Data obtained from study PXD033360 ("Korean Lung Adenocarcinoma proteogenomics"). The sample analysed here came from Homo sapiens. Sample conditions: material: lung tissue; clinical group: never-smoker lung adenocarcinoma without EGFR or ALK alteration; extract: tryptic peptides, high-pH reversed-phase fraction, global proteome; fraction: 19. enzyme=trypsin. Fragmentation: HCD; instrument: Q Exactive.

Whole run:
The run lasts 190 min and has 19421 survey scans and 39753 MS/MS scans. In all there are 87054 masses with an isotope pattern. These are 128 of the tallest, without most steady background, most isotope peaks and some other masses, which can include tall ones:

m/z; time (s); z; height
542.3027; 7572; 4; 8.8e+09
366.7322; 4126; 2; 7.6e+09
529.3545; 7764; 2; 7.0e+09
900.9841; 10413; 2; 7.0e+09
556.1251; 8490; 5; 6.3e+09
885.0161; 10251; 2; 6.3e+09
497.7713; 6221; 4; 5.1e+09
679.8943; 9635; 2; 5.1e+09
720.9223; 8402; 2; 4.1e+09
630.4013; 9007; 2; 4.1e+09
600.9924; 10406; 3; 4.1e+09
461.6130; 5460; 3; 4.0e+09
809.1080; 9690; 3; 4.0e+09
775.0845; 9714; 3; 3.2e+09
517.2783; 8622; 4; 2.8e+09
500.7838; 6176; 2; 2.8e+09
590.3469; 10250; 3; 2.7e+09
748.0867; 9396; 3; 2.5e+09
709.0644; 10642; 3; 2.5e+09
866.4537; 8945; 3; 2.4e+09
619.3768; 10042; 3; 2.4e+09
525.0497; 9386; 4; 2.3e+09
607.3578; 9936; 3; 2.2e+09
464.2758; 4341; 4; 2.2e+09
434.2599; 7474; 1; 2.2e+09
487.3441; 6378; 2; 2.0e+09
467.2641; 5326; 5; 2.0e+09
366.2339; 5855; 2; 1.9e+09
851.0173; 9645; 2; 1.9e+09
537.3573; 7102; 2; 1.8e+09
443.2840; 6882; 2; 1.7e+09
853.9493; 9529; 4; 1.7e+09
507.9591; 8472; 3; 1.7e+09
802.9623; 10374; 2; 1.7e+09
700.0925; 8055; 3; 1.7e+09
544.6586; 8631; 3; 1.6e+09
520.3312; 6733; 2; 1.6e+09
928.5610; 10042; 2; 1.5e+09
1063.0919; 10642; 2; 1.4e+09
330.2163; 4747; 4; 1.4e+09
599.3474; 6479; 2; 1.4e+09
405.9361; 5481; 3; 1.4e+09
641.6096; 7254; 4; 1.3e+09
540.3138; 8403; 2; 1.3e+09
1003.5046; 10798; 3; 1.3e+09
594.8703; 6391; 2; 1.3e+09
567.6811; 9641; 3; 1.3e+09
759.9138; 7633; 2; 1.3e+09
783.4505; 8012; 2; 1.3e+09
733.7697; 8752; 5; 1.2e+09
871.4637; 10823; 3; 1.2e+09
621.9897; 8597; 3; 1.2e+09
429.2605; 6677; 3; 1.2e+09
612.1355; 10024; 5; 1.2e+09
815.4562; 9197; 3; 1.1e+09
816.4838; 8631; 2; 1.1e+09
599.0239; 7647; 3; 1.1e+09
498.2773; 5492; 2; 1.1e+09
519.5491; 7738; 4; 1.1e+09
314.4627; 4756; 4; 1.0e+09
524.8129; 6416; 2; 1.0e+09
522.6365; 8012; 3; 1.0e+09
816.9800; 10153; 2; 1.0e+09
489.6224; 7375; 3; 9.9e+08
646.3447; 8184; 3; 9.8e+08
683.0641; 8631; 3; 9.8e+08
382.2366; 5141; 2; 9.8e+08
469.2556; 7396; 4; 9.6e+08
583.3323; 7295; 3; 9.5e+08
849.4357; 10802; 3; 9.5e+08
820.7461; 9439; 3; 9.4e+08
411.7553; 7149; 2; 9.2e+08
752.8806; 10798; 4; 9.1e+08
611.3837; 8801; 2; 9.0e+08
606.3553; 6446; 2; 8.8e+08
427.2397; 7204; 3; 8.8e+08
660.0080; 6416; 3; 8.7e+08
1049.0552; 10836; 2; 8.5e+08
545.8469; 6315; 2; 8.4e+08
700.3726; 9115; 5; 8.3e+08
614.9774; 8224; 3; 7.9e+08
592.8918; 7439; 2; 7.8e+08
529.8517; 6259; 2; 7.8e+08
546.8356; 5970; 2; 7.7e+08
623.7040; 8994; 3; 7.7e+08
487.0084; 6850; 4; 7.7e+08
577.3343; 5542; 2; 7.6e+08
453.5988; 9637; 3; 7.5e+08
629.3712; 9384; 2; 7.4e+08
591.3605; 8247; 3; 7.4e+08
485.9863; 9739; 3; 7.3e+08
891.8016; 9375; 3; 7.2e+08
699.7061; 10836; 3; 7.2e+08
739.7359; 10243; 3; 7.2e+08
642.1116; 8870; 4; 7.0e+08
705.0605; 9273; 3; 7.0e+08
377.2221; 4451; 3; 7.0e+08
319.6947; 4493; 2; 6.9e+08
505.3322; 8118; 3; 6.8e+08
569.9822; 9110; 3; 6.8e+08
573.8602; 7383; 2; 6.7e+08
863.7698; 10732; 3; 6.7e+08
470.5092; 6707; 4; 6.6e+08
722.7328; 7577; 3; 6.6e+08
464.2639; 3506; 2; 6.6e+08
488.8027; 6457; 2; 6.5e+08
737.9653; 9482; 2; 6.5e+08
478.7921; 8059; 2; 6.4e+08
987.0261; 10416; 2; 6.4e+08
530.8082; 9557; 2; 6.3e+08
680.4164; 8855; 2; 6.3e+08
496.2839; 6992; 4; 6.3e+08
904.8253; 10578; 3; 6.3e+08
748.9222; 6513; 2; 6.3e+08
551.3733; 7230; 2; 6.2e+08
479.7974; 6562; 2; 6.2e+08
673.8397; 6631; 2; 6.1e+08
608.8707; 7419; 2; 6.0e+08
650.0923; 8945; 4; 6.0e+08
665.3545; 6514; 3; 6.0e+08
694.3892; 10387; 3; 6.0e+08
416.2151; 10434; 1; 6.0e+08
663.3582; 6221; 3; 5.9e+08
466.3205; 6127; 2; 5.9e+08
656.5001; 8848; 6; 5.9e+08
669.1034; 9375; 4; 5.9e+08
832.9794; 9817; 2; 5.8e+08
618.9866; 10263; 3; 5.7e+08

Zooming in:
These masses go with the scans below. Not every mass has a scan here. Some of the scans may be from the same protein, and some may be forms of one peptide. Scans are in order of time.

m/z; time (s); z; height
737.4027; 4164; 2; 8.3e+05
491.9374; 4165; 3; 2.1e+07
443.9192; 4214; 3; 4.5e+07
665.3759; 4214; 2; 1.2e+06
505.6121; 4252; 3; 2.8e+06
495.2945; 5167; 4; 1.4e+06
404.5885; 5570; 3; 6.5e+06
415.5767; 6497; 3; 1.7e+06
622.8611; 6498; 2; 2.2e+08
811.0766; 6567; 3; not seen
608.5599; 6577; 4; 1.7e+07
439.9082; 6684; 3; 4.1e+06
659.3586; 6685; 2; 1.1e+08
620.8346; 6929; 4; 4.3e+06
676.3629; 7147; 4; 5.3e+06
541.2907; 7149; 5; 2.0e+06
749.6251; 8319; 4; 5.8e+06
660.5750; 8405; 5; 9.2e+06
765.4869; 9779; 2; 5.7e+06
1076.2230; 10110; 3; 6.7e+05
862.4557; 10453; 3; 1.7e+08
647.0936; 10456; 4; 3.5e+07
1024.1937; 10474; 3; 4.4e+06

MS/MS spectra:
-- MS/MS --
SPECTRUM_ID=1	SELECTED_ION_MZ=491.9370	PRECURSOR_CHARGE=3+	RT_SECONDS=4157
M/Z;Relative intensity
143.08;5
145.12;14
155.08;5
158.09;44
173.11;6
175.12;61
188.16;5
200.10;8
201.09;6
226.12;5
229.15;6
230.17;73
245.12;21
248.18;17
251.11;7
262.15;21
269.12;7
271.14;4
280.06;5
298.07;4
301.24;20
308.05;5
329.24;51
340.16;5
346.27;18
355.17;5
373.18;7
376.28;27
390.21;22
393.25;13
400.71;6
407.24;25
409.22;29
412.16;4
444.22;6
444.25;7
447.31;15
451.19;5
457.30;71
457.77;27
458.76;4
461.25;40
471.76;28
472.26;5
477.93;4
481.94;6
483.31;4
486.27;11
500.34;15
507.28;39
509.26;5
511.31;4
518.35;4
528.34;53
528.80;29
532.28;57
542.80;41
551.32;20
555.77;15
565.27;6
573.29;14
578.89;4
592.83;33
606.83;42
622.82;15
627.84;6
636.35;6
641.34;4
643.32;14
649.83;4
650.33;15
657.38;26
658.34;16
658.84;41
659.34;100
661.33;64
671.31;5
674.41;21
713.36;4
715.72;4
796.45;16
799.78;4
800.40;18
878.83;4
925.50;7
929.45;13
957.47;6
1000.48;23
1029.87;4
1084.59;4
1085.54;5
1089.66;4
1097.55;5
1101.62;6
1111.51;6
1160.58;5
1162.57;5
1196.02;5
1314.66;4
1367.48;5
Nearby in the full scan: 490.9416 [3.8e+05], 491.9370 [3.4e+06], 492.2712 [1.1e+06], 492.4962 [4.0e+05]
Plausible peptides: {"(tmt)-VQAEREAAQSR": "firm"}
Ions assigned:
m/z 143.08: int AA
m/z 158.09: y1-NH3
m/z 175.12: y1
m/z 200.10: int QA
m/z 201.09: int AE
m/z 230.17: intact tag
m/z 245.12: y2-NH3
m/z 262.15: y2
m/z 271.14: int AAQ
m/z 301.24: a1
m/z 329.24: b1
m/z 373.18: y3-NH3
m/z 390.21: y3
m/z 400.71: y7-NH3++
m/z 407.24: b5++
m/z 409.22: y7++
m/z 444.22: y4-NH3
m/z 457.30: b2
m/z 461.25: y4
m/z 471.76: b6++
m/z 500.34: a3
m/z 507.28: b7++
m/z 509.26: y9++
m/z 511.31: b3-NH3
m/z 528.34: b3
m/z 532.28: y5
m/z 542.80: b8++
m/z 573.29: y10++
m/z 606.83: b9++
m/z 641.34: b10-H2O++
m/z 643.32: y6-H2O
m/z 657.38: b4
m/z 661.33: y6
m/z 796.45: b5-NH3
m/z 800.40: y7-NH3
m/z 925.50: b6-NH3
m/z 929.45: y8-NH3
m/z 1000.48: y9-NH3
m/z 1084.59: b8

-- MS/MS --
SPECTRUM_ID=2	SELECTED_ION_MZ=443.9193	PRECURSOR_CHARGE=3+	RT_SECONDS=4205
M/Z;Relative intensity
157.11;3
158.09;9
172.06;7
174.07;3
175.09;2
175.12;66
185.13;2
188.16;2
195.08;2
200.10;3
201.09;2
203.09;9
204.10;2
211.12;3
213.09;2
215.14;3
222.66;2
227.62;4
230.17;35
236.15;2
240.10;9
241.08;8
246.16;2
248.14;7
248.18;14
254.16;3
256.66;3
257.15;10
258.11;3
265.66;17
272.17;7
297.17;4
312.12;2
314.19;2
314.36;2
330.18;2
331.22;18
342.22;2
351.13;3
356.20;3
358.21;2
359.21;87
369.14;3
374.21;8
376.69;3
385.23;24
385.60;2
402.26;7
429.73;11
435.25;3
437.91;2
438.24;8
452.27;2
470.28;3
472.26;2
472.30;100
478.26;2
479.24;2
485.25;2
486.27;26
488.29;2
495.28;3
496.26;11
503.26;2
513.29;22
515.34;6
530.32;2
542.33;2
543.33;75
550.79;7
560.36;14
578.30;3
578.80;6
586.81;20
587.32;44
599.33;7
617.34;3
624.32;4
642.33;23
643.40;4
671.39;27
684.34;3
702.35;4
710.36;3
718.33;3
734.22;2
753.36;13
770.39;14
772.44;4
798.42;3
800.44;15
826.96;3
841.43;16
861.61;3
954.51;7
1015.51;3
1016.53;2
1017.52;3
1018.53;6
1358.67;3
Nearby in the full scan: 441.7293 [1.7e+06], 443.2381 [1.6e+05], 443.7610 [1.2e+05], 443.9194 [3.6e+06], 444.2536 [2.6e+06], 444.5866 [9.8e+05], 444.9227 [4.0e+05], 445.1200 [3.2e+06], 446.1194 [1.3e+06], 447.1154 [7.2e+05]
Plausible peptides: {"(tmt)-ELAQEQARR": "firm"}
Ions assigned:
m/z 157.11: y1-H2O
m/z 158.09: y1-NH3
m/z 175.12: y1
m/z 185.13: int LA
m/z 200.10: int AQ
m/z 230.17: intact tag
m/z 240.10: int QE-H2O
m/z 257.15: y4-NH3++
m/z 258.11: int QE
m/z 265.66: y4++
m/z 314.19: y2-NH3
m/z 330.18: y5++
m/z 331.22: y2
m/z 356.20: int QAR
m/z 359.21: b1
m/z 385.23: y3-NH3
m/z 402.26: y3
m/z 429.73: y7++
m/z 437.91: prec-H2O+++
m/z 438.24: prec-NH3+++
m/z 472.30: b2
m/z 485.25: int EQAR
m/z 486.27: y8++
m/z 513.29: y4-NH3
m/z 515.34: a3
m/z 530.32: y4
m/z 543.33: b3
m/z 642.33: y5-NH3
m/z 643.40: a4
m/z 671.39: b4
m/z 770.39: y6-NH3
m/z 772.44: a5
m/z 800.44: b5
m/z 841.43: y7-NH3
m/z 954.51: y8-NH3

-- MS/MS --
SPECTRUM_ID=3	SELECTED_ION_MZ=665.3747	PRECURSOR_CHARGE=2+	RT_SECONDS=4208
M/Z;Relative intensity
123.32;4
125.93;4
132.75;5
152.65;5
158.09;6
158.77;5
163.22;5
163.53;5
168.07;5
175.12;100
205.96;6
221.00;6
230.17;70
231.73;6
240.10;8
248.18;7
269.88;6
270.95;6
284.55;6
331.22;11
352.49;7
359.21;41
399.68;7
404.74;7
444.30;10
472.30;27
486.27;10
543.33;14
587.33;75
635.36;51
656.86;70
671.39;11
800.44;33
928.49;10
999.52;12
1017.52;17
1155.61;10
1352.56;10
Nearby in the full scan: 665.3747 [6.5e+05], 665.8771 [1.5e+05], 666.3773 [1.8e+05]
Same neutral mass as scan 2, at another charge and at about the same time. The peaks in common include scan 2's b1, b2, b3, b4, b5, y1, y2 and y8++.
Plausible peptides: {"(tmt)-ELAQEQARR": "firm"}
Ions assigned:
m/z 158.09: y1-NH3
m/z 175.12: y1
m/z 230.17: intact tag
m/z 331.22: y2
m/z 359.21: b1
m/z 444.30: a2
m/z 472.30: b2
m/z 486.27: y8++
m/z 543.33: b3
m/z 656.86: prec-NH3++
m/z 671.39: b4
m/z 800.44: b5
m/z 928.49: b6
m/z 999.52: b7

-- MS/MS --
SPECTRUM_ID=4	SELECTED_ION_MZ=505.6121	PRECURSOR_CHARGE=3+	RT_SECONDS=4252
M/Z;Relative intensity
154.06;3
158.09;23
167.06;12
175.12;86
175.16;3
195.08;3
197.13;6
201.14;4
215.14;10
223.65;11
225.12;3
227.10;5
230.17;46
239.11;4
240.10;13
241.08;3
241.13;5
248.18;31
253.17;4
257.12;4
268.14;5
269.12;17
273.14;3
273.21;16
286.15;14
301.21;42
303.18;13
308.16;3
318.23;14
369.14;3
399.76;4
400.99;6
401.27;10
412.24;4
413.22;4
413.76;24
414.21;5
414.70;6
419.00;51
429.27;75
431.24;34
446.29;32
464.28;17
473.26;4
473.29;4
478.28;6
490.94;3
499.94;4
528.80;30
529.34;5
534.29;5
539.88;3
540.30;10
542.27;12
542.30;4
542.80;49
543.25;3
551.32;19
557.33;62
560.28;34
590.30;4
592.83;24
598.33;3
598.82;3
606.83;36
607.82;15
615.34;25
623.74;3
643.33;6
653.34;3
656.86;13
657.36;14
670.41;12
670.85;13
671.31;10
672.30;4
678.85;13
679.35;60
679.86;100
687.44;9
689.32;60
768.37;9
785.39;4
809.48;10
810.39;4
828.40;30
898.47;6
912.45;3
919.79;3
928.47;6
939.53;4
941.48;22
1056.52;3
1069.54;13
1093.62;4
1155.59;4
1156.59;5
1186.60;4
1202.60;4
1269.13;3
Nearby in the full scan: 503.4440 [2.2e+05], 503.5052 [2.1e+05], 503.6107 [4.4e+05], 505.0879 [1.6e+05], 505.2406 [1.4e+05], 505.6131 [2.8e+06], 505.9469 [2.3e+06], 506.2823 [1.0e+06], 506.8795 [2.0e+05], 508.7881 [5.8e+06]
Plausible peptides: {"(tmt)-AQQLREEQQR": "firm"}
Ions assigned:
m/z 158.09: y1-NH3
m/z 175.12: y1
m/z 230.17: intact tag
m/z 257.12: int QQ
m/z 273.21: a1
m/z 286.15: y2-NH3
m/z 301.21: b1
m/z 303.18: y2
m/z 401.27: a2
m/z 412.24: b2-NH3
m/z 413.22: y3-H2O
m/z 413.76: b5++
m/z 414.21: y3-NH3
m/z 414.70: y6-NH3++
m/z 429.27: b2
m/z 431.24: y3
m/z 478.28: b6++
m/z 499.94: prec-NH3+++
m/z 534.29: b7-NH3++
m/z 540.30: b3-NH3
m/z 542.27: y4-H2O
m/z 542.80: b7++
m/z 543.25: y4-NH3
m/z 557.33: b3
m/z 560.28: y4
m/z 598.82: y9-H2O++
m/z 606.83: b8++
m/z 607.82: y9++
m/z 670.41: b4
m/z 671.31: y5-H2O
m/z 672.30: y5-NH3
m/z 689.32: y5
m/z 809.48: b5-NH3
m/z 828.40: y6-NH3
m/z 941.48: y7-NH3
m/z 1069.54: y8-NH3

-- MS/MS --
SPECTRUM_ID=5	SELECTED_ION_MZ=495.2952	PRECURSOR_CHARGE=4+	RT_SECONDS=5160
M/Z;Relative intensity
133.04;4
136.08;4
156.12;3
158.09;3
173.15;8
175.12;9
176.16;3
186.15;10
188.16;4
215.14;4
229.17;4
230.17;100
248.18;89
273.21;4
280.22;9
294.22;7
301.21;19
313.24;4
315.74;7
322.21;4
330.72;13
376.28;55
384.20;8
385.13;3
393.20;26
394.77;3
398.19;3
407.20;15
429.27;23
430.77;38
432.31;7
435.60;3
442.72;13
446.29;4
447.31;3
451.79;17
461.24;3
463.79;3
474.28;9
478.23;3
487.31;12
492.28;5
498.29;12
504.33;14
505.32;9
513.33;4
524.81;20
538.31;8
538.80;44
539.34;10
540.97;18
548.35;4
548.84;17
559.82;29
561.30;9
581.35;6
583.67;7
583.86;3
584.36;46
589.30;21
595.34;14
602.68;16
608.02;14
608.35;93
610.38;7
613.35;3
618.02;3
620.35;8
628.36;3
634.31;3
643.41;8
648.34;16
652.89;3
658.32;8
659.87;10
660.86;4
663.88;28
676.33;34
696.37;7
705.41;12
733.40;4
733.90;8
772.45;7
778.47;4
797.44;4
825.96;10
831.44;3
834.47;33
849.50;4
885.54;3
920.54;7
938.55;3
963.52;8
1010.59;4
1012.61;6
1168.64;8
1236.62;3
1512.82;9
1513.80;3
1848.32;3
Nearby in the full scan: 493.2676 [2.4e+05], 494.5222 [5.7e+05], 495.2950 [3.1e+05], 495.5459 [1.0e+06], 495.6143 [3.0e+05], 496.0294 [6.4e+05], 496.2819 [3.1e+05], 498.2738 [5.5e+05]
Plausible peptides: {"(tmt)-K(tmt)ASDSELERQK(tmt)": "firm"}
Ions assigned:
m/z 230.17: intact tag
m/z 294.22: b1++
m/z 322.21: y3-NH3++
m/z 330.72: y3++
m/z 376.28: y1
m/z 430.77: b4++
m/z 451.79: y5++
m/z 474.28: b5++
m/z 487.31: y2-NH3
m/z 492.28: b9+++
m/z 504.33: y2
m/z 538.80: b6++
m/z 559.82: y7++
m/z 595.34: b7++
m/z 643.41: y3-NH3
m/z 659.87: b8++
m/z 660.86: y9++
m/z 696.37: y10++
m/z 772.45: y4-NH3
m/z 885.54: y5-NH3

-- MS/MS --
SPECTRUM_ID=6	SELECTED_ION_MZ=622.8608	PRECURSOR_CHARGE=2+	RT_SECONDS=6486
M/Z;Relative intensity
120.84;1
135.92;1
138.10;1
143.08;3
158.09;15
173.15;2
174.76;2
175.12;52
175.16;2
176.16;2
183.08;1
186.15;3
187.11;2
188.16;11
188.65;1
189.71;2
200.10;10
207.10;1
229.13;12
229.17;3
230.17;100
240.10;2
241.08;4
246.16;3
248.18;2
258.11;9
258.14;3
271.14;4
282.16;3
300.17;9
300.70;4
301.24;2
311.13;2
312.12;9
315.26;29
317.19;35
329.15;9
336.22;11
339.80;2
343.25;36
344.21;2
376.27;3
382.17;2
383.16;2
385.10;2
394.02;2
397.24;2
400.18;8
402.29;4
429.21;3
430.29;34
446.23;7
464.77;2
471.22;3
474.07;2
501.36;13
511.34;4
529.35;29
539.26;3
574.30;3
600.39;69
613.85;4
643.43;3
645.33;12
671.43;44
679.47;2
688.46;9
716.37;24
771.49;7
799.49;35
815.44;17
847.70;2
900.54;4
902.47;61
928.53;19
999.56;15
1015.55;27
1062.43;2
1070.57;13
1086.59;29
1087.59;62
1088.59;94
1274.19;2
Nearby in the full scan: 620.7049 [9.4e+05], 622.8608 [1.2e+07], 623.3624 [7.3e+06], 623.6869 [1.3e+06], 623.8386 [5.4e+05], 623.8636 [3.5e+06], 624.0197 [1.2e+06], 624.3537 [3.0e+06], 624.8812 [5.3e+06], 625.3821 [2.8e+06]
Plausible peptides: {"(tmt)-LSVAAQEAAR": "firm"}
Ions assigned:
m/z 143.08: int AA
m/z 158.09: y1-NH3
m/z 175.12: y1
m/z 187.11: int SV
m/z 200.10: int AQ
m/z 229.13: y2-NH3
m/z 230.17: intact tag
m/z 240.10: int QE-H2O
m/z 246.16: y2
m/z 258.11: int QE
m/z 258.14: int SVA
m/z 271.14: int AAQ
m/z 300.17: y3-NH3
m/z 311.13: int AQE-H2O
m/z 315.26: a1
m/z 317.19: y3
m/z 329.15: int AQE
m/z 343.25: b1
m/z 400.18: int AAQE
m/z 402.29: a2
m/z 429.21: y4-NH3
m/z 430.29: b2
m/z 446.23: y4
m/z 501.36: a3
m/z 511.34: b3-H2O
m/z 529.35: b3
m/z 574.30: y5
m/z 600.39: b4
m/z 613.85: prec-H2O++
m/z 643.43: a5
m/z 645.33: y6
m/z 671.43: b5
m/z 716.37: y7
m/z 771.49: a6
m/z 799.49: b6
m/z 815.44: y8
m/z 900.54: a7
m/z 902.47: y9
m/z 928.53: b7
m/z 999.56: b8

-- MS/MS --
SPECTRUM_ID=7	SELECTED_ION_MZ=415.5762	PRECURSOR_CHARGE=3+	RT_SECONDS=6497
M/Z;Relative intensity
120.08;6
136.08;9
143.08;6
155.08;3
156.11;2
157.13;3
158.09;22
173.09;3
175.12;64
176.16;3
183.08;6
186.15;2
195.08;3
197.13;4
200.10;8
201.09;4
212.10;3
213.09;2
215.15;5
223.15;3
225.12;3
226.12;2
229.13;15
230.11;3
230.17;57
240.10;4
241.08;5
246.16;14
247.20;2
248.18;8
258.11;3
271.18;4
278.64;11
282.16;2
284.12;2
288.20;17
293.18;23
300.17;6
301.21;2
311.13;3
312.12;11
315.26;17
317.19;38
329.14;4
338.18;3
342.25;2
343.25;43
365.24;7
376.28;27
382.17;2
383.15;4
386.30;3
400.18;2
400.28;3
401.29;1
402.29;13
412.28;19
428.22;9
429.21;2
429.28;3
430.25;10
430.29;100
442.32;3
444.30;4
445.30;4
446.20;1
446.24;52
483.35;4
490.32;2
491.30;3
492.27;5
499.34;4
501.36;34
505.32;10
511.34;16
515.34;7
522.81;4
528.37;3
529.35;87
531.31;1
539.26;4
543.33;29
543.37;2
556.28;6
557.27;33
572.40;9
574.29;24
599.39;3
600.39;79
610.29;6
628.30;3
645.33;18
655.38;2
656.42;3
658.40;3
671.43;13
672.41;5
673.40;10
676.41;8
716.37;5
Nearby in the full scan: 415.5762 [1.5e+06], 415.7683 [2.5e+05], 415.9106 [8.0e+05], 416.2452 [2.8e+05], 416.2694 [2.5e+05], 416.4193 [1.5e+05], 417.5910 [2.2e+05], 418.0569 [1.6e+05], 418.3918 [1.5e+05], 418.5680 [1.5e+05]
Same neutral mass as scan 6, in a different charge state and at about the same time. Shared peaks include scan 6's b5, y1, y2, y3, y4, y5, y6 and y7.
Plausible peptides: {"(tmt)-LSVAAQEAAR": "firm"}
Ions assigned:
m/z 143.08: int AA
m/z 158.09: y1-NH3
m/z 173.09: int EA-CO
m/z 175.12: y1
m/z 183.08: int EA-H2O
m/z 200.10: int AQ
m/z 201.09: int EA
m/z 229.13: y2-NH3
m/z 230.11: int QE-CO
m/z 230.17: intact tag
m/z 240.10: int QE-H2O
m/z 246.16: y2
m/z 258.11: int QE
m/z 278.64: y5-H2O++
m/z 300.17: y3-NH3
m/z 311.13: int AQE-H2O
m/z 315.26: a1
m/z 317.19: y3
m/z 329.14: int AQE
m/z 343.25: b1
m/z 400.18: int AAQE
m/z 402.29: a2
m/z 412.28: b2-H2O
m/z 428.22: y4-H2O
m/z 429.21: y4-NH3
m/z 430.29: b2
m/z 446.24: y4
m/z 501.36: a3
m/z 511.34: b3-H2O
m/z 529.35: b3
m/z 556.28: y5-H2O
m/z 557.27: y5-NH3
m/z 572.40: a4
m/z 574.29: y5
m/z 600.39: b4
m/z 628.30: y6-NH3
m/z 645.33: y6
m/z 671.43: b5
m/z 716.37: y7

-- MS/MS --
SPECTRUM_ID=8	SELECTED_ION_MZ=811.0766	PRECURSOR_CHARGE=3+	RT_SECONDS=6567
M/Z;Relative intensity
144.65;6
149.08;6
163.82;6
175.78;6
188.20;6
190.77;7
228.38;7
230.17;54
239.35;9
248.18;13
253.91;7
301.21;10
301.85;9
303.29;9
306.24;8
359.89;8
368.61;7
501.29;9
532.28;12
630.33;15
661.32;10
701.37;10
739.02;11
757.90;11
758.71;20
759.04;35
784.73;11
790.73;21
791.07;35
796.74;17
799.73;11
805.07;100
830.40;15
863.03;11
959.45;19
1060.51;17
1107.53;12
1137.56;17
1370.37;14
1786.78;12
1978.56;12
Plausible peptides: {"(tmt)-AAEEAEEARVQAEREAAQSR picked at isotope +1": "good"}
Ions assigned:
m/z 230.17: intact tag
m/z 301.21: b1
m/z 501.29: b3
m/z 532.28: y5
m/z 630.33: b4
m/z 661.32: y6
m/z 701.37: b5
m/z 805.07: prec-NH3+++
m/z 830.40: b6
m/z 959.45: b7

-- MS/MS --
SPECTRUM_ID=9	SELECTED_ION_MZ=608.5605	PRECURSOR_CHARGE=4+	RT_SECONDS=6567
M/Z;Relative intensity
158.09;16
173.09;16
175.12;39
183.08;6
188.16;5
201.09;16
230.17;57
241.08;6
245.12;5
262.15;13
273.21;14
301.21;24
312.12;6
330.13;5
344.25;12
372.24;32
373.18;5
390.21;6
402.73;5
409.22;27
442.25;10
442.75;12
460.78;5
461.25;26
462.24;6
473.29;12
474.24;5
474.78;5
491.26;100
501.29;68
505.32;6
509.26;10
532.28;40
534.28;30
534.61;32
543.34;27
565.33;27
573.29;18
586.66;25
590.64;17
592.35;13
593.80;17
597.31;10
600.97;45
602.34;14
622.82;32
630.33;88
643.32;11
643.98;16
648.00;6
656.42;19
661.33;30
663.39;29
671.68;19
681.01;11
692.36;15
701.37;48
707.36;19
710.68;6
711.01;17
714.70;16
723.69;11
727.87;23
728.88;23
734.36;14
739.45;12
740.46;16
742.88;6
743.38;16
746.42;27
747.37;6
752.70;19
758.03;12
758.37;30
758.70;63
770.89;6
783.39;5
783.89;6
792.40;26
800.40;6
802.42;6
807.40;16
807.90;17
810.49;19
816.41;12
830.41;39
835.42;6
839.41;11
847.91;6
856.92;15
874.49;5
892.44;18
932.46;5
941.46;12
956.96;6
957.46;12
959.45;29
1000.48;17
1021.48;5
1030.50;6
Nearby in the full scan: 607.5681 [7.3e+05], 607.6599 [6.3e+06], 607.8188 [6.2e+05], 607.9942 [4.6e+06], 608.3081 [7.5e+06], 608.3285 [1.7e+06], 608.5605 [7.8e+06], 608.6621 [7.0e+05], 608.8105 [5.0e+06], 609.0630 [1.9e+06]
Plausible peptides: {"(tmt)-AAEEAEEARVQAEREAAQSR picked at isotope +1": "firm"}
Ions assigned:
m/z 158.09: y1-NH3
m/z 173.09: int AE-CO
m/z 175.12: y1
m/z 183.08: int AE-H2O
m/z 201.09: int AE
m/z 230.17: intact tag
m/z 245.12: y2-NH3
m/z 262.15: y2
m/z 273.21: a1
m/z 301.21: b1
m/z 312.12: int AEE-H2O
m/z 330.13: int AEE
m/z 344.25: a2
m/z 372.24: b2
m/z 373.18: y3-NH3
m/z 390.21: y3
m/z 409.22: y7++
m/z 461.25: y4
m/z 473.29: a3
m/z 491.26: y13+++
m/z 501.29: b3
m/z 509.26: y9++
m/z 532.28: y5
m/z 534.28: y14+++
m/z 534.61: y14+++ isotope
m/z 573.29: y10++
m/z 590.64: b14+++
m/z 593.80: b9++
m/z 600.97: y16+++
m/z 602.34: a4
m/z 622.82: y11++
m/z 630.33: b4
m/z 643.32: y6-H2O
m/z 643.98: y17+++
m/z 661.33: y6
m/z 681.01: b17+++
m/z 692.36: y12-NH3++
m/z 701.37: b5
m/z 707.36: b11++
m/z 710.68: y19+++
m/z 711.01: y19+++ isotope
m/z 723.69: b18+++
m/z 727.87: y13-NH3++
m/z 742.88: b12++
m/z 743.38: b12++ isotope
m/z 792.40: y14-NH3++
m/z 800.40: y7-NH3
m/z 802.42: a6
m/z 807.40: b13++
m/z 807.90: b13++ isotope
m/z 830.41: b6
m/z 856.92: y15-NH3++
m/z 892.44: y16-NH3++
m/z 941.46: b15-NH3++
m/z 956.96: y17-NH3++
m/z 957.46: y17-NH3++ isotope
m/z 959.45: b7
m/z 1000.48: y9-NH3
m/z 1021.48: y18-NH3++

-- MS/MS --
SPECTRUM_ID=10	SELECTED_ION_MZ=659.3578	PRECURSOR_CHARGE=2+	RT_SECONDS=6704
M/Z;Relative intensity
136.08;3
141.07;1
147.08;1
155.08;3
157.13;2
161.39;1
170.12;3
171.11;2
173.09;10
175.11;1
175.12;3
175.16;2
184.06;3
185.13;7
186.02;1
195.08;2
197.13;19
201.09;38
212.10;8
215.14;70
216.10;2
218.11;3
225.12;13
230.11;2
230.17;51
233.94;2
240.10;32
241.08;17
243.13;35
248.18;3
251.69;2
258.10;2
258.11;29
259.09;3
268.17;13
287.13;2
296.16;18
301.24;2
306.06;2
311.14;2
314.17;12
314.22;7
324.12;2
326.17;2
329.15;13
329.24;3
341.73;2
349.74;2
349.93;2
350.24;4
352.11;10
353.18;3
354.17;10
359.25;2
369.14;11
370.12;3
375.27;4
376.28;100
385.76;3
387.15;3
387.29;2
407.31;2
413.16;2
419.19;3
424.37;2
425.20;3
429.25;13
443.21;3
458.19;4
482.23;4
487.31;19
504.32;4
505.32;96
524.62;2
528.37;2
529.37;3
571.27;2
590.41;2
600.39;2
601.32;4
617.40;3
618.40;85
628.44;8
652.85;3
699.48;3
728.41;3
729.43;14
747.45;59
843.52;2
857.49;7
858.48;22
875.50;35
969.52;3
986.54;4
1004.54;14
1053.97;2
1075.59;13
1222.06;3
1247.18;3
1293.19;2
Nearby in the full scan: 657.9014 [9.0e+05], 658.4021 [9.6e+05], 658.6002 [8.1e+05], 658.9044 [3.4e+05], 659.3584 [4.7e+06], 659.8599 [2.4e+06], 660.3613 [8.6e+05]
Plausible peptides: {"ELAEQELEK(tmt)": "firm"}
Ions assigned:
m/z 157.13: int LA-CO
m/z 173.09: int AE-CO
m/z 185.13: int LA
m/z 201.09: int AE
m/z 215.14: a2
m/z 225.12: b2-H2O
m/z 230.11: int EQ-CO
m/z 230.17: intact tag
m/z 240.10: int EQ-H2O
m/z 243.13: b2
m/z 258.11: int EQ
m/z 296.16: b3-H2O
m/z 311.14: int AEQ-H2O
m/z 314.17: b3
m/z 329.15: int AEQ
m/z 359.25: y1-NH3
m/z 369.14: int EQE-H2O
m/z 376.28: y1
m/z 387.15: int EQE
m/z 425.20: b4-H2O
m/z 429.25: y5-H2O++
m/z 443.21: b4
m/z 458.19: int AEQE
m/z 487.31: y2-H2O
m/z 505.32: y2
m/z 571.27: b5
m/z 600.39: y3-H2O
m/z 618.40: y3
m/z 729.43: y4-H2O
m/z 747.45: y4
m/z 857.49: y5-H2O
m/z 858.48: y5-NH3
m/z 875.50: y5
m/z 986.54: y6-H2O
m/z 1004.54: y6
m/z 1075.59: y7

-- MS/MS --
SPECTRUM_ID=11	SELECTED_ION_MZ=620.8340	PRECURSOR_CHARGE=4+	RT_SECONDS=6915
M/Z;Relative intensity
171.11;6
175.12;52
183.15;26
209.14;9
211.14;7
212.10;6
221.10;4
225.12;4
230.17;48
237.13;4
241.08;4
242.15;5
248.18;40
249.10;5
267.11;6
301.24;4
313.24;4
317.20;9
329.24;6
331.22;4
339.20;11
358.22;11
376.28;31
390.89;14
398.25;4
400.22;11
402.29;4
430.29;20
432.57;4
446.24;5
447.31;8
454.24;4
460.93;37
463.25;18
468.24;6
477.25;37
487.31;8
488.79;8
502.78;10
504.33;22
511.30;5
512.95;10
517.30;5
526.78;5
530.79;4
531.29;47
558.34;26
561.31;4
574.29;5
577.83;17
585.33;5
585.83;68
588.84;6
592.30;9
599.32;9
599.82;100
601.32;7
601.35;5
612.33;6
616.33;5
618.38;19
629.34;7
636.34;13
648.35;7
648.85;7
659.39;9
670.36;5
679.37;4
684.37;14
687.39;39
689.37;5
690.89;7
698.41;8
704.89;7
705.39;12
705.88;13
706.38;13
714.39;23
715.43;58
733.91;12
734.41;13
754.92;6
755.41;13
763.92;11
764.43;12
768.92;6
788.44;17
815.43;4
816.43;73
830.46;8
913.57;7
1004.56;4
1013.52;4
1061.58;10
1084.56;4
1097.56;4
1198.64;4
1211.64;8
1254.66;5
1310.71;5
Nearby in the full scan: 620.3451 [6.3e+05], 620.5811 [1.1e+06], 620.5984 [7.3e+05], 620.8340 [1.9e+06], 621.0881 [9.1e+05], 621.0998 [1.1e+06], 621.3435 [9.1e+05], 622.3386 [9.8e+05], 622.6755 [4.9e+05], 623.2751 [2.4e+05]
Plausible peptides: {"(tmt)-SLQEEHVAVAQLREEAERR picked at isotope +1": "firm"}
Ions assigned:
m/z 175.12: y1
m/z 230.17: intact tag
m/z 242.15: int AVA
m/z 317.20: b1
m/z 331.22: y2
m/z 398.25: int QLR
m/z 402.29: a2
m/z 430.29: b2
m/z 468.24: b6-H2O++
m/z 477.25: b6++
m/z 526.78: b7++
m/z 531.29: y4
m/z 558.34: b3
m/z 616.33: prec-NH3++++
m/z 629.34: y10++
m/z 659.39: a4
m/z 670.36: b4-NH3
m/z 687.39: b4
m/z 705.39: y12-H2O++
m/z 705.88: y12-NH3++
m/z 706.38: y12-NH3++ isotope
m/z 714.39: y12++
m/z 754.92: y13-H2O++
m/z 755.41: y13-NH3++
m/z 763.92: y13++
m/z 764.43: y13++ isotope
m/z 788.44: a5
m/z 816.43: b5

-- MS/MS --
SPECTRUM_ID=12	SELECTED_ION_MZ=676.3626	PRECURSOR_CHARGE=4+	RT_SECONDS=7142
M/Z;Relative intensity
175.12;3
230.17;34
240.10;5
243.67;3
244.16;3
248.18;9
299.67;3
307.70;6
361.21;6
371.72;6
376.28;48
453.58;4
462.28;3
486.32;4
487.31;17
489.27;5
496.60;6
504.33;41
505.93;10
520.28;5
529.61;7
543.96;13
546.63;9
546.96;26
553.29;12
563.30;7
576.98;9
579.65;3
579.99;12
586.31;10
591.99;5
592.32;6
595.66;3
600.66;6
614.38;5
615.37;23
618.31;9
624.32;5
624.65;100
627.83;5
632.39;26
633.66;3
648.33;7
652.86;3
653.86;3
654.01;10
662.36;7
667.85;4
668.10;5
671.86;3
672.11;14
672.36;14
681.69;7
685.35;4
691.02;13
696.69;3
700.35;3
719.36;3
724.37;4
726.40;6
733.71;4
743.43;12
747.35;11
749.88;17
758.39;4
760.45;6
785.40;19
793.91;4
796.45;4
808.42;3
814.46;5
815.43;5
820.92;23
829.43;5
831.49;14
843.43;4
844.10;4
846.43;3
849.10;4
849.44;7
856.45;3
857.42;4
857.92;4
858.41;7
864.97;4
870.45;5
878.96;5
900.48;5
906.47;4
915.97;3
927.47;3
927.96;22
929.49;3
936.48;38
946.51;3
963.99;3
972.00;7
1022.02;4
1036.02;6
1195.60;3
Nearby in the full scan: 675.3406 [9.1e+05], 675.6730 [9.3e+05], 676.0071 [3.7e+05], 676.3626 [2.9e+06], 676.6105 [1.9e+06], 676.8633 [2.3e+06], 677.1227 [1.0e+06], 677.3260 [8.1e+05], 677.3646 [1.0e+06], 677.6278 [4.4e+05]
Plausible peptides: {"(tmt)-MQEEVVRREEAAVDAQQQK(tmt)": "firm"}
Ions assigned:
m/z 230.17: intact tag
m/z 244.16: y2-NH3++
m/z 361.21: b1
m/z 376.28: y1
m/z 486.32: y2-H2O
m/z 487.31: y2-NH3
m/z 489.27: b2
m/z 504.33: y2
m/z 505.93: b10+++
m/z 529.61: b11+++
m/z 553.29: b12+++
m/z 586.31: b13+++
m/z 614.38: y3-H2O
m/z 615.37: y3-NH3
m/z 618.31: b3
m/z 624.65: b14+++
m/z 632.39: y3
m/z 648.33: b15+++
m/z 671.86: prec-H2O++++
m/z 672.11: prec-NH3++++
m/z 672.36: prec-NH3++++ isotope
m/z 685.35: b9-NH3++
m/z 691.02: b16+++
m/z 719.36: a4
m/z 733.71: b17+++
m/z 743.43: y4-NH3
m/z 747.35: b4
m/z 749.88: b10-NH3++
m/z 758.39: b10++
m/z 760.45: y4
m/z 785.40: b11-NH3++
m/z 793.91: b11++
m/z 814.46: y5-NH3
m/z 820.92: b12-NH3++
m/z 829.43: b12++
m/z 831.49: y5
m/z 846.43: b5
m/z 870.45: b13-NH3++
m/z 878.96: b13++
m/z 927.96: b14-NH3++
m/z 929.49: y6-NH3
m/z 936.48: b14++
m/z 946.51: y6
m/z 972.00: b15++
m/z 1036.02: b16++

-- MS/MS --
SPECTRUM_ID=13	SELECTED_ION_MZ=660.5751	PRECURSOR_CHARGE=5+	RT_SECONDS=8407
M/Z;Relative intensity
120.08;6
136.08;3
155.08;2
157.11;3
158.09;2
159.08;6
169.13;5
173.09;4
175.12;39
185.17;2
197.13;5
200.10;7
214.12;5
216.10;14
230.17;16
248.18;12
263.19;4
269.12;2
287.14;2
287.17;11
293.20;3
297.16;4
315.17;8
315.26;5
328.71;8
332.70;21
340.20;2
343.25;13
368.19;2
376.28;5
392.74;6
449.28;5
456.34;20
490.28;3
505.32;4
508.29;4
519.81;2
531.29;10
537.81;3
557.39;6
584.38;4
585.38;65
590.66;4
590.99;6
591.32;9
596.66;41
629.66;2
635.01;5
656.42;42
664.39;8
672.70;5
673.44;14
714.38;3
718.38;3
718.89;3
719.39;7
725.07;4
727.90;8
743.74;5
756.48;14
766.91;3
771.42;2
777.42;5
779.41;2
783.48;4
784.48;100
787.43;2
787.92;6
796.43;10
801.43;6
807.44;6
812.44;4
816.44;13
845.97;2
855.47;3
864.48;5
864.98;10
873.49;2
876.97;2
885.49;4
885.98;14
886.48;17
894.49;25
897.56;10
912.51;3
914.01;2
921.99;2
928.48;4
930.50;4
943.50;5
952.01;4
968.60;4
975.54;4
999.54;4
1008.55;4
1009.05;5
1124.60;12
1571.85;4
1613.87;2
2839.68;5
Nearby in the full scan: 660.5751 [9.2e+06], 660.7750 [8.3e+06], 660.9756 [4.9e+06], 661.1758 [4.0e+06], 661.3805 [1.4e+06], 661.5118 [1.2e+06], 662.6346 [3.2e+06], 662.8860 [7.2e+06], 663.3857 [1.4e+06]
Plausible peptides: {"(tmt)-LLEAQIATGGVIDPVHSHRVPVDVAYRR picked at isotope +1": "firm"}
Ions assigned:
m/z 136.08: imm Y
m/z 155.08: int AT-H2O
m/z 157.11: y1-H2O
m/z 158.09: y1-NH3
m/z 159.08: int TG
m/z 169.13: int PV-CO
m/z 173.09: int AT
m/z 175.12: y1
m/z 197.13: int PV
m/z 200.10: int AQ
m/z 214.12: int GGV
m/z 216.10: int TGG
m/z 230.17: intact tag
m/z 287.14: int ATGG
m/z 315.17: int TGGV
m/z 315.26: a1
m/z 332.70: y5++
m/z 343.25: b1
m/z 456.34: b2
m/z 490.28: int VAYR
m/z 531.29: y13+++
m/z 537.81: y9++
m/z 557.39: a3
m/z 585.38: b3
m/z 596.66: y15+++
m/z 635.01: y16+++
m/z 656.42: b4
m/z 664.39: y5
m/z 672.70: y17+++
m/z 714.38: int PVHSHR
m/z 718.89: y12-H2O++
m/z 719.39: y12-NH3++
m/z 727.90: y12++
m/z 743.74: y20+++
m/z 756.48: a5
m/z 777.42: y21+++
m/z 779.41: y6
m/z 784.48: b5
m/z 787.43: y13-H2O++
m/z 787.92: y13-NH3++
m/z 796.43: y13++
m/z 845.97: y14++
m/z 885.49: y15-H2O++
m/z 885.98: y15-NH3++
m/z 886.48: y15-NH3++ isotope
m/z 894.49: y15++
m/z 897.56: b6
m/z 914.01: b16-NH3++
m/z 943.50: y16-NH3++
m/z 952.01: y16++
m/z 968.60: b7
m/z 975.54: y8
m/z 999.54: y17-H2O++
m/z 1008.55: y17++
m/z 1009.05: y17++ isotope

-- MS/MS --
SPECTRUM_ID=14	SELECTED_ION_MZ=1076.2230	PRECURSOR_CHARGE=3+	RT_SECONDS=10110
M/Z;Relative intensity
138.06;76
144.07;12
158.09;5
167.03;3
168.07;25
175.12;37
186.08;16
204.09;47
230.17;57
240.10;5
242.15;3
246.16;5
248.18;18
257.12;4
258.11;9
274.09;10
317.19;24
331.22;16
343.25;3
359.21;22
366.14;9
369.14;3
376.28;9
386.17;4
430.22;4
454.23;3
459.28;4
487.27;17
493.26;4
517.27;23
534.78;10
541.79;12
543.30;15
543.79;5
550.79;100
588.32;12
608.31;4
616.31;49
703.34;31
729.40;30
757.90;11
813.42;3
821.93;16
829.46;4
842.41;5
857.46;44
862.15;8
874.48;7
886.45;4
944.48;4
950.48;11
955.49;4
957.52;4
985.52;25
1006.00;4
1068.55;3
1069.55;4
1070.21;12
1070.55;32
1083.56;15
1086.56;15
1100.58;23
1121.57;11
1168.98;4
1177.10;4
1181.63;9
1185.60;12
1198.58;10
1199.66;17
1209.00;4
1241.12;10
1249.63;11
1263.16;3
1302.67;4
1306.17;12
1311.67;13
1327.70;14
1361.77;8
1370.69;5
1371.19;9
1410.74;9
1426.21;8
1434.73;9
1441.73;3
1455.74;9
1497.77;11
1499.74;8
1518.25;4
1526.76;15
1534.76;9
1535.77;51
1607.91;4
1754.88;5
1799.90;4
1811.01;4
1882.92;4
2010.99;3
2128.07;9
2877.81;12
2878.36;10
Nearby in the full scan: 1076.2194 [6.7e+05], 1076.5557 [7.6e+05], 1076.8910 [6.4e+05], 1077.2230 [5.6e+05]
Plausible peptides: {"(tmt)-EQELQQTLQQEQSVLDQLRGEAEAAR": "firm"}
Ions assigned:
m/z 158.09: y1-NH3
m/z 175.12: y1
m/z 230.17: intact tag
m/z 240.10: int QE-H2O
m/z 242.15: int LQ
m/z 246.16: y2
m/z 257.12: int QQ
m/z 258.11: int QE
m/z 317.19: y3
m/z 331.22: a1
m/z 359.21: b1
m/z 386.17: int QQE
m/z 430.22: y8++
m/z 459.28: a2
m/z 487.27: b2
m/z 517.27: y5
m/z 541.79: y10-H2O++
m/z 550.79: y10++
m/z 588.32: a3
m/z 608.31: y11++
m/z 616.31: b3
m/z 703.34: y7
m/z 729.40: b4
m/z 757.90: y14++
m/z 813.42: y15-NH3++
m/z 821.93: y15++
m/z 829.46: a5
m/z 842.41: y8-NH3
m/z 857.46: b5
m/z 886.45: y16++
m/z 950.48: y17++
m/z 955.49: y9-NH3
m/z 957.52: a6
m/z 985.52: b6
m/z 1006.00: y18-NH3++
m/z 1068.55: b7-H2O
m/z 1069.55: b7-H2O isotope
m/z 1070.21: prec-H2O+++
m/z 1070.55: prec-NH3+++
m/z 1083.56: y10-NH3
m/z 1086.56: b7
m/z 1100.58: y10
m/z 1121.57: y20++
m/z 1177.10: y21-NH3++
m/z 1181.63: b8-H2O
m/z 1185.60: y21++
m/z 1198.58: y11-NH3
m/z 1199.66: b8
m/z 1241.12: y22-NH3++
m/z 1249.63: y22++
m/z 1306.17: y23++
m/z 1311.67: y12-NH3
m/z 1327.70: b9
m/z 1370.69: y24++
m/z 1371.19: y24++ isotope
m/z 1410.74: y13-NH3
m/z 1426.21: y25-NH3++
m/z 1434.73: y25++
m/z 1497.77: y14-NH3
m/z 1518.25: b25-NH3++
m/z 1526.76: b25++
m/z 1754.88: y16-NH3
m/z 1799.90: b13
m/z 1882.92: y17-NH3
m/z 2010.99: y18-NH3

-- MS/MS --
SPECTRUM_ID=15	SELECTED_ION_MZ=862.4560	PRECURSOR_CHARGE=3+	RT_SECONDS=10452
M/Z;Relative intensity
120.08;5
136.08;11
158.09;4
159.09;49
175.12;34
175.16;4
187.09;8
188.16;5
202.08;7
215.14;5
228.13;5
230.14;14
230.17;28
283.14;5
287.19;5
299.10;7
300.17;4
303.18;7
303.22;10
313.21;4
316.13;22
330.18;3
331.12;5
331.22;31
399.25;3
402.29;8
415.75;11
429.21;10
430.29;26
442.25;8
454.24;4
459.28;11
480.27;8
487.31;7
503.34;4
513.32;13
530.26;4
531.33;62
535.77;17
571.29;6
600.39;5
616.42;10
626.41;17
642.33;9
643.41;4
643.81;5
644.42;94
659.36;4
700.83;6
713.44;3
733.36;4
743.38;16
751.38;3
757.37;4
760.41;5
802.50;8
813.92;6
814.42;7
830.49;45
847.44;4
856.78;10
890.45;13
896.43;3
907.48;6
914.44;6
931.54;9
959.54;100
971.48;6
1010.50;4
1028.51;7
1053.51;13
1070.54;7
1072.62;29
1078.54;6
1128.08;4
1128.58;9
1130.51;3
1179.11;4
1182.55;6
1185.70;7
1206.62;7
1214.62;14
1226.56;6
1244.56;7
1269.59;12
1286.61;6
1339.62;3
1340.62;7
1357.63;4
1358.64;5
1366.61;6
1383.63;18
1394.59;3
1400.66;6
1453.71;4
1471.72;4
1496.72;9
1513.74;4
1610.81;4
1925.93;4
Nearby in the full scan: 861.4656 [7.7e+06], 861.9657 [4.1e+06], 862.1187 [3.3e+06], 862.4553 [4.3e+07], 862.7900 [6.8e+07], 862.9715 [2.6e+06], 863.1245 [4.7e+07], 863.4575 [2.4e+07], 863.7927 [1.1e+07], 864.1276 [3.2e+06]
Plausible peptides: {"(tmt)-TVTIWEIINSEYFTAEQRR": "good"}
Ions assigned:
m/z 120.08: imm F
m/z 136.08: imm Y
m/z 158.09: y1-NH3
m/z 159.09: imm W
m/z 175.12: y1
m/z 202.08: int NS
m/z 215.14: int TI
m/z 228.13: int IN
m/z 230.14: y3++
m/z 230.17: intact tag
m/z 300.17: int IW
m/z 303.22: a1
m/z 313.21: y2-H2O
m/z 316.13: int WE
m/z 330.18: y5++
m/z 331.12: int NSE
m/z 331.22: b1
m/z 402.29: a2
m/z 429.21: int IWE
m/z 430.29: b2
m/z 442.25: y3-NH3
m/z 454.24: y7++
m/z 459.28: y3
m/z 503.34: a3
m/z 513.32: b3-H2O
m/z 530.26: int TIWE
m/z 531.33: b3
m/z 535.77: y8++
m/z 571.29: y4-NH3
m/z 616.42: a4
m/z 626.41: b4-H2O
m/z 642.33: y5-NH3
m/z 643.81: y10++
m/z 644.42: b4
m/z 659.36: y5
m/z 700.83: y11++
m/z 743.38: y6-NH3
m/z 757.37: y12++
m/z 760.41: y6
m/z 802.50: a5
m/z 813.92: y13++
m/z 814.42: y13++ isotope
m/z 830.49: b5
m/z 856.78: prec-NH3+++
m/z 890.45: y7-NH3
m/z 907.48: y7
m/z 931.54: a6
m/z 959.54: b6
m/z 971.48: y15++
m/z 1053.51: y8-NH3
m/z 1070.54: y8
m/z 1072.62: b7
m/z 1078.54: y17++
m/z 1128.08: y18++
m/z 1128.58: y18++ isotope
m/z 1182.55: y9-NH3
m/z 1185.70: b8
m/z 1269.59: y10-NH3
m/z 1286.61: y10
m/z 1383.63: y11-NH3
m/z 1400.66: y11
m/z 1496.72: y12-NH3
m/z 1513.74: y12

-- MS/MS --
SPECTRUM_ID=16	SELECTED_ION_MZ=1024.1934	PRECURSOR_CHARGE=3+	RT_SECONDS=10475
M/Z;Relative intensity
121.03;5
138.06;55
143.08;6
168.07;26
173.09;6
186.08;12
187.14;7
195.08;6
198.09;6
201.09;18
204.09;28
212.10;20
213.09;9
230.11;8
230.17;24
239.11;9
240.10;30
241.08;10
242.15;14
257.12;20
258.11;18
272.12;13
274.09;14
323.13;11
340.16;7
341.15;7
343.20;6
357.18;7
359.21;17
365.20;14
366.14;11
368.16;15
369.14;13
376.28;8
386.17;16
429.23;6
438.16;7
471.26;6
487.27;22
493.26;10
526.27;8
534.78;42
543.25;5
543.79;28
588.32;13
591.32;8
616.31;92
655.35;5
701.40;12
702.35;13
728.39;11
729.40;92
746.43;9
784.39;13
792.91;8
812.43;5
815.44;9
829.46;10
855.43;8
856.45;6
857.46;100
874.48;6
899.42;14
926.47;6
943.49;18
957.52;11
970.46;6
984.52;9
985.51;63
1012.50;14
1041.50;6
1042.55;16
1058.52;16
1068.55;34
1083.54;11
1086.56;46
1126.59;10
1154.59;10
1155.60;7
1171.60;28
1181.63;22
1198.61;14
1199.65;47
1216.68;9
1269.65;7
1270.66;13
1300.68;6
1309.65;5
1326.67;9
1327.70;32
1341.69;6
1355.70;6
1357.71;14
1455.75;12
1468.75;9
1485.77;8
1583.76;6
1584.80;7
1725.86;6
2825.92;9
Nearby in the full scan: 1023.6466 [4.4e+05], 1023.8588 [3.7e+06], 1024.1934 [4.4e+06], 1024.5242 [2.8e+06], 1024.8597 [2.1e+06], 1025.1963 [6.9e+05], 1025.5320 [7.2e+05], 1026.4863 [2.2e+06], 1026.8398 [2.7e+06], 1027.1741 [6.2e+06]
Compared with scan 14, this peptide measures about 156.09 Da lighter. The peaks in common include scan 14's b2, b3, b4, b5, b6, b7, b8 and b9.
Plausible peptides: {"(tmt)-EQELQQTLQQEQSVLDQLRGEAEAA": "good"}
Ions assigned:
m/z 143.08: y2-H2O
m/z 173.09: int EA-CO
m/z 201.09: int EA
m/z 212.10: int QT-H2O
m/z 230.11: int QT
m/z 230.17: intact tag
m/z 240.10: int QE-H2O
m/z 242.15: int LQ
m/z 257.12: int QQ
m/z 258.11: int QE
m/z 272.12: y3-H2O
m/z 343.20: int QTL
m/z 357.18: int LDQ
m/z 359.21: b1
m/z 368.16: int QQE-H2O
m/z 386.17: int QQE
m/z 471.26: int LQQT
m/z 487.27: b2
m/z 588.32: a3
m/z 616.31: b3
m/z 701.40: a4
m/z 729.40: b4
m/z 829.46: a5
m/z 857.46: b5
m/z 926.47: y9-H2O
m/z 957.52: a6
m/z 985.51: b6
m/z 1041.50: y10-H2O
m/z 1068.55: b7-H2O
m/z 1086.56: b7
m/z 1154.59: y11-H2O
m/z 1181.63: b8-H2O
m/z 1199.65: b8
m/z 1327.70: b9
m/z 1355.70: b21++
m/z 1455.75: b10
m/z 1584.80: b11

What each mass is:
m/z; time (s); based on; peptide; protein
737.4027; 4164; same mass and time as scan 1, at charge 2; (tmt)-VQAEREAAQSR; PLEC
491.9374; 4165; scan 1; (tmt)-VQAEREAAQSR; PLEC
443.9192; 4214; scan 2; (tmt)-ELAQEQARR; PLEC
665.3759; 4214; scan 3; (tmt)-ELAQEQARR; PLEC
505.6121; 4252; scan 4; (tmt)-AQQLREEQQR; PLEC
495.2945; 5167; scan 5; (tmt)-K(tmt)ASDSELERQK(tmt); PLEC
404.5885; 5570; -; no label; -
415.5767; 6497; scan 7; (tmt)-LSVAAQEAAR; PLEC
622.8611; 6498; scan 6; (tmt)-LSVAAQEAAR; PLEC
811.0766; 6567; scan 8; (tmt)-AAEEAEEARVQAEREAAQSR picked at isotope +1; PLEC
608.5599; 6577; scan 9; (tmt)-AAEEAEEARVQAEREAAQSR picked at isotope +1; PLEC
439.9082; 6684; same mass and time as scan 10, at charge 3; ELAEQELEK(tmt); PLEC
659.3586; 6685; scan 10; ELAEQELEK(tmt); PLEC
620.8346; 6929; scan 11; (tmt)-SLQEEHVAVAQLREEAERR picked at isotope +1; PLEC
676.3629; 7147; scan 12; (tmt)-MQEEVVRREEAAVDAQQQK(tmt); PLEC
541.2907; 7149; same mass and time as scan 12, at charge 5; (tmt)-MQEEVVRREEAAVDAQQQK(tmt); PLEC
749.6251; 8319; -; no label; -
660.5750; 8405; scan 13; (tmt)-LLEAQIATGGVIDPVHSHRVPVDVAYRR picked at isotope +1; PLEC (or a close relative)
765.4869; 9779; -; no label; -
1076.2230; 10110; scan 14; (tmt)-EQELQQTLQQEQSVLDQLRGEAEAAR; PLEC
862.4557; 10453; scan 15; (tmt)-TVTIWEIINSEYFTAEQRR; PLEC
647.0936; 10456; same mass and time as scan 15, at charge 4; (tmt)-TVTIWEIINSEYFTAEQRR; PLEC
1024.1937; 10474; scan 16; (tmt)-EQELQQTLQQEQSVLDQLRGEAEAA; PLEC

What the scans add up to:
- Scans 1, 2, 3, 4, 5, 6, 7, 8, 9, 10, 11, 12, 13, 14, 15 and 16: 13 peptides of Plectin (PLEC, Q15149). These scans cover residues 1534-1552, 1732-1750, 1825-1833, 2037-2047, 2199-2224, 2226-2245, 2420-2429, 2474-2482, 2664-2673, 2942-2969 and 3058-3076 of its 4684 residues. 1 of the peptides could also come from a close relative.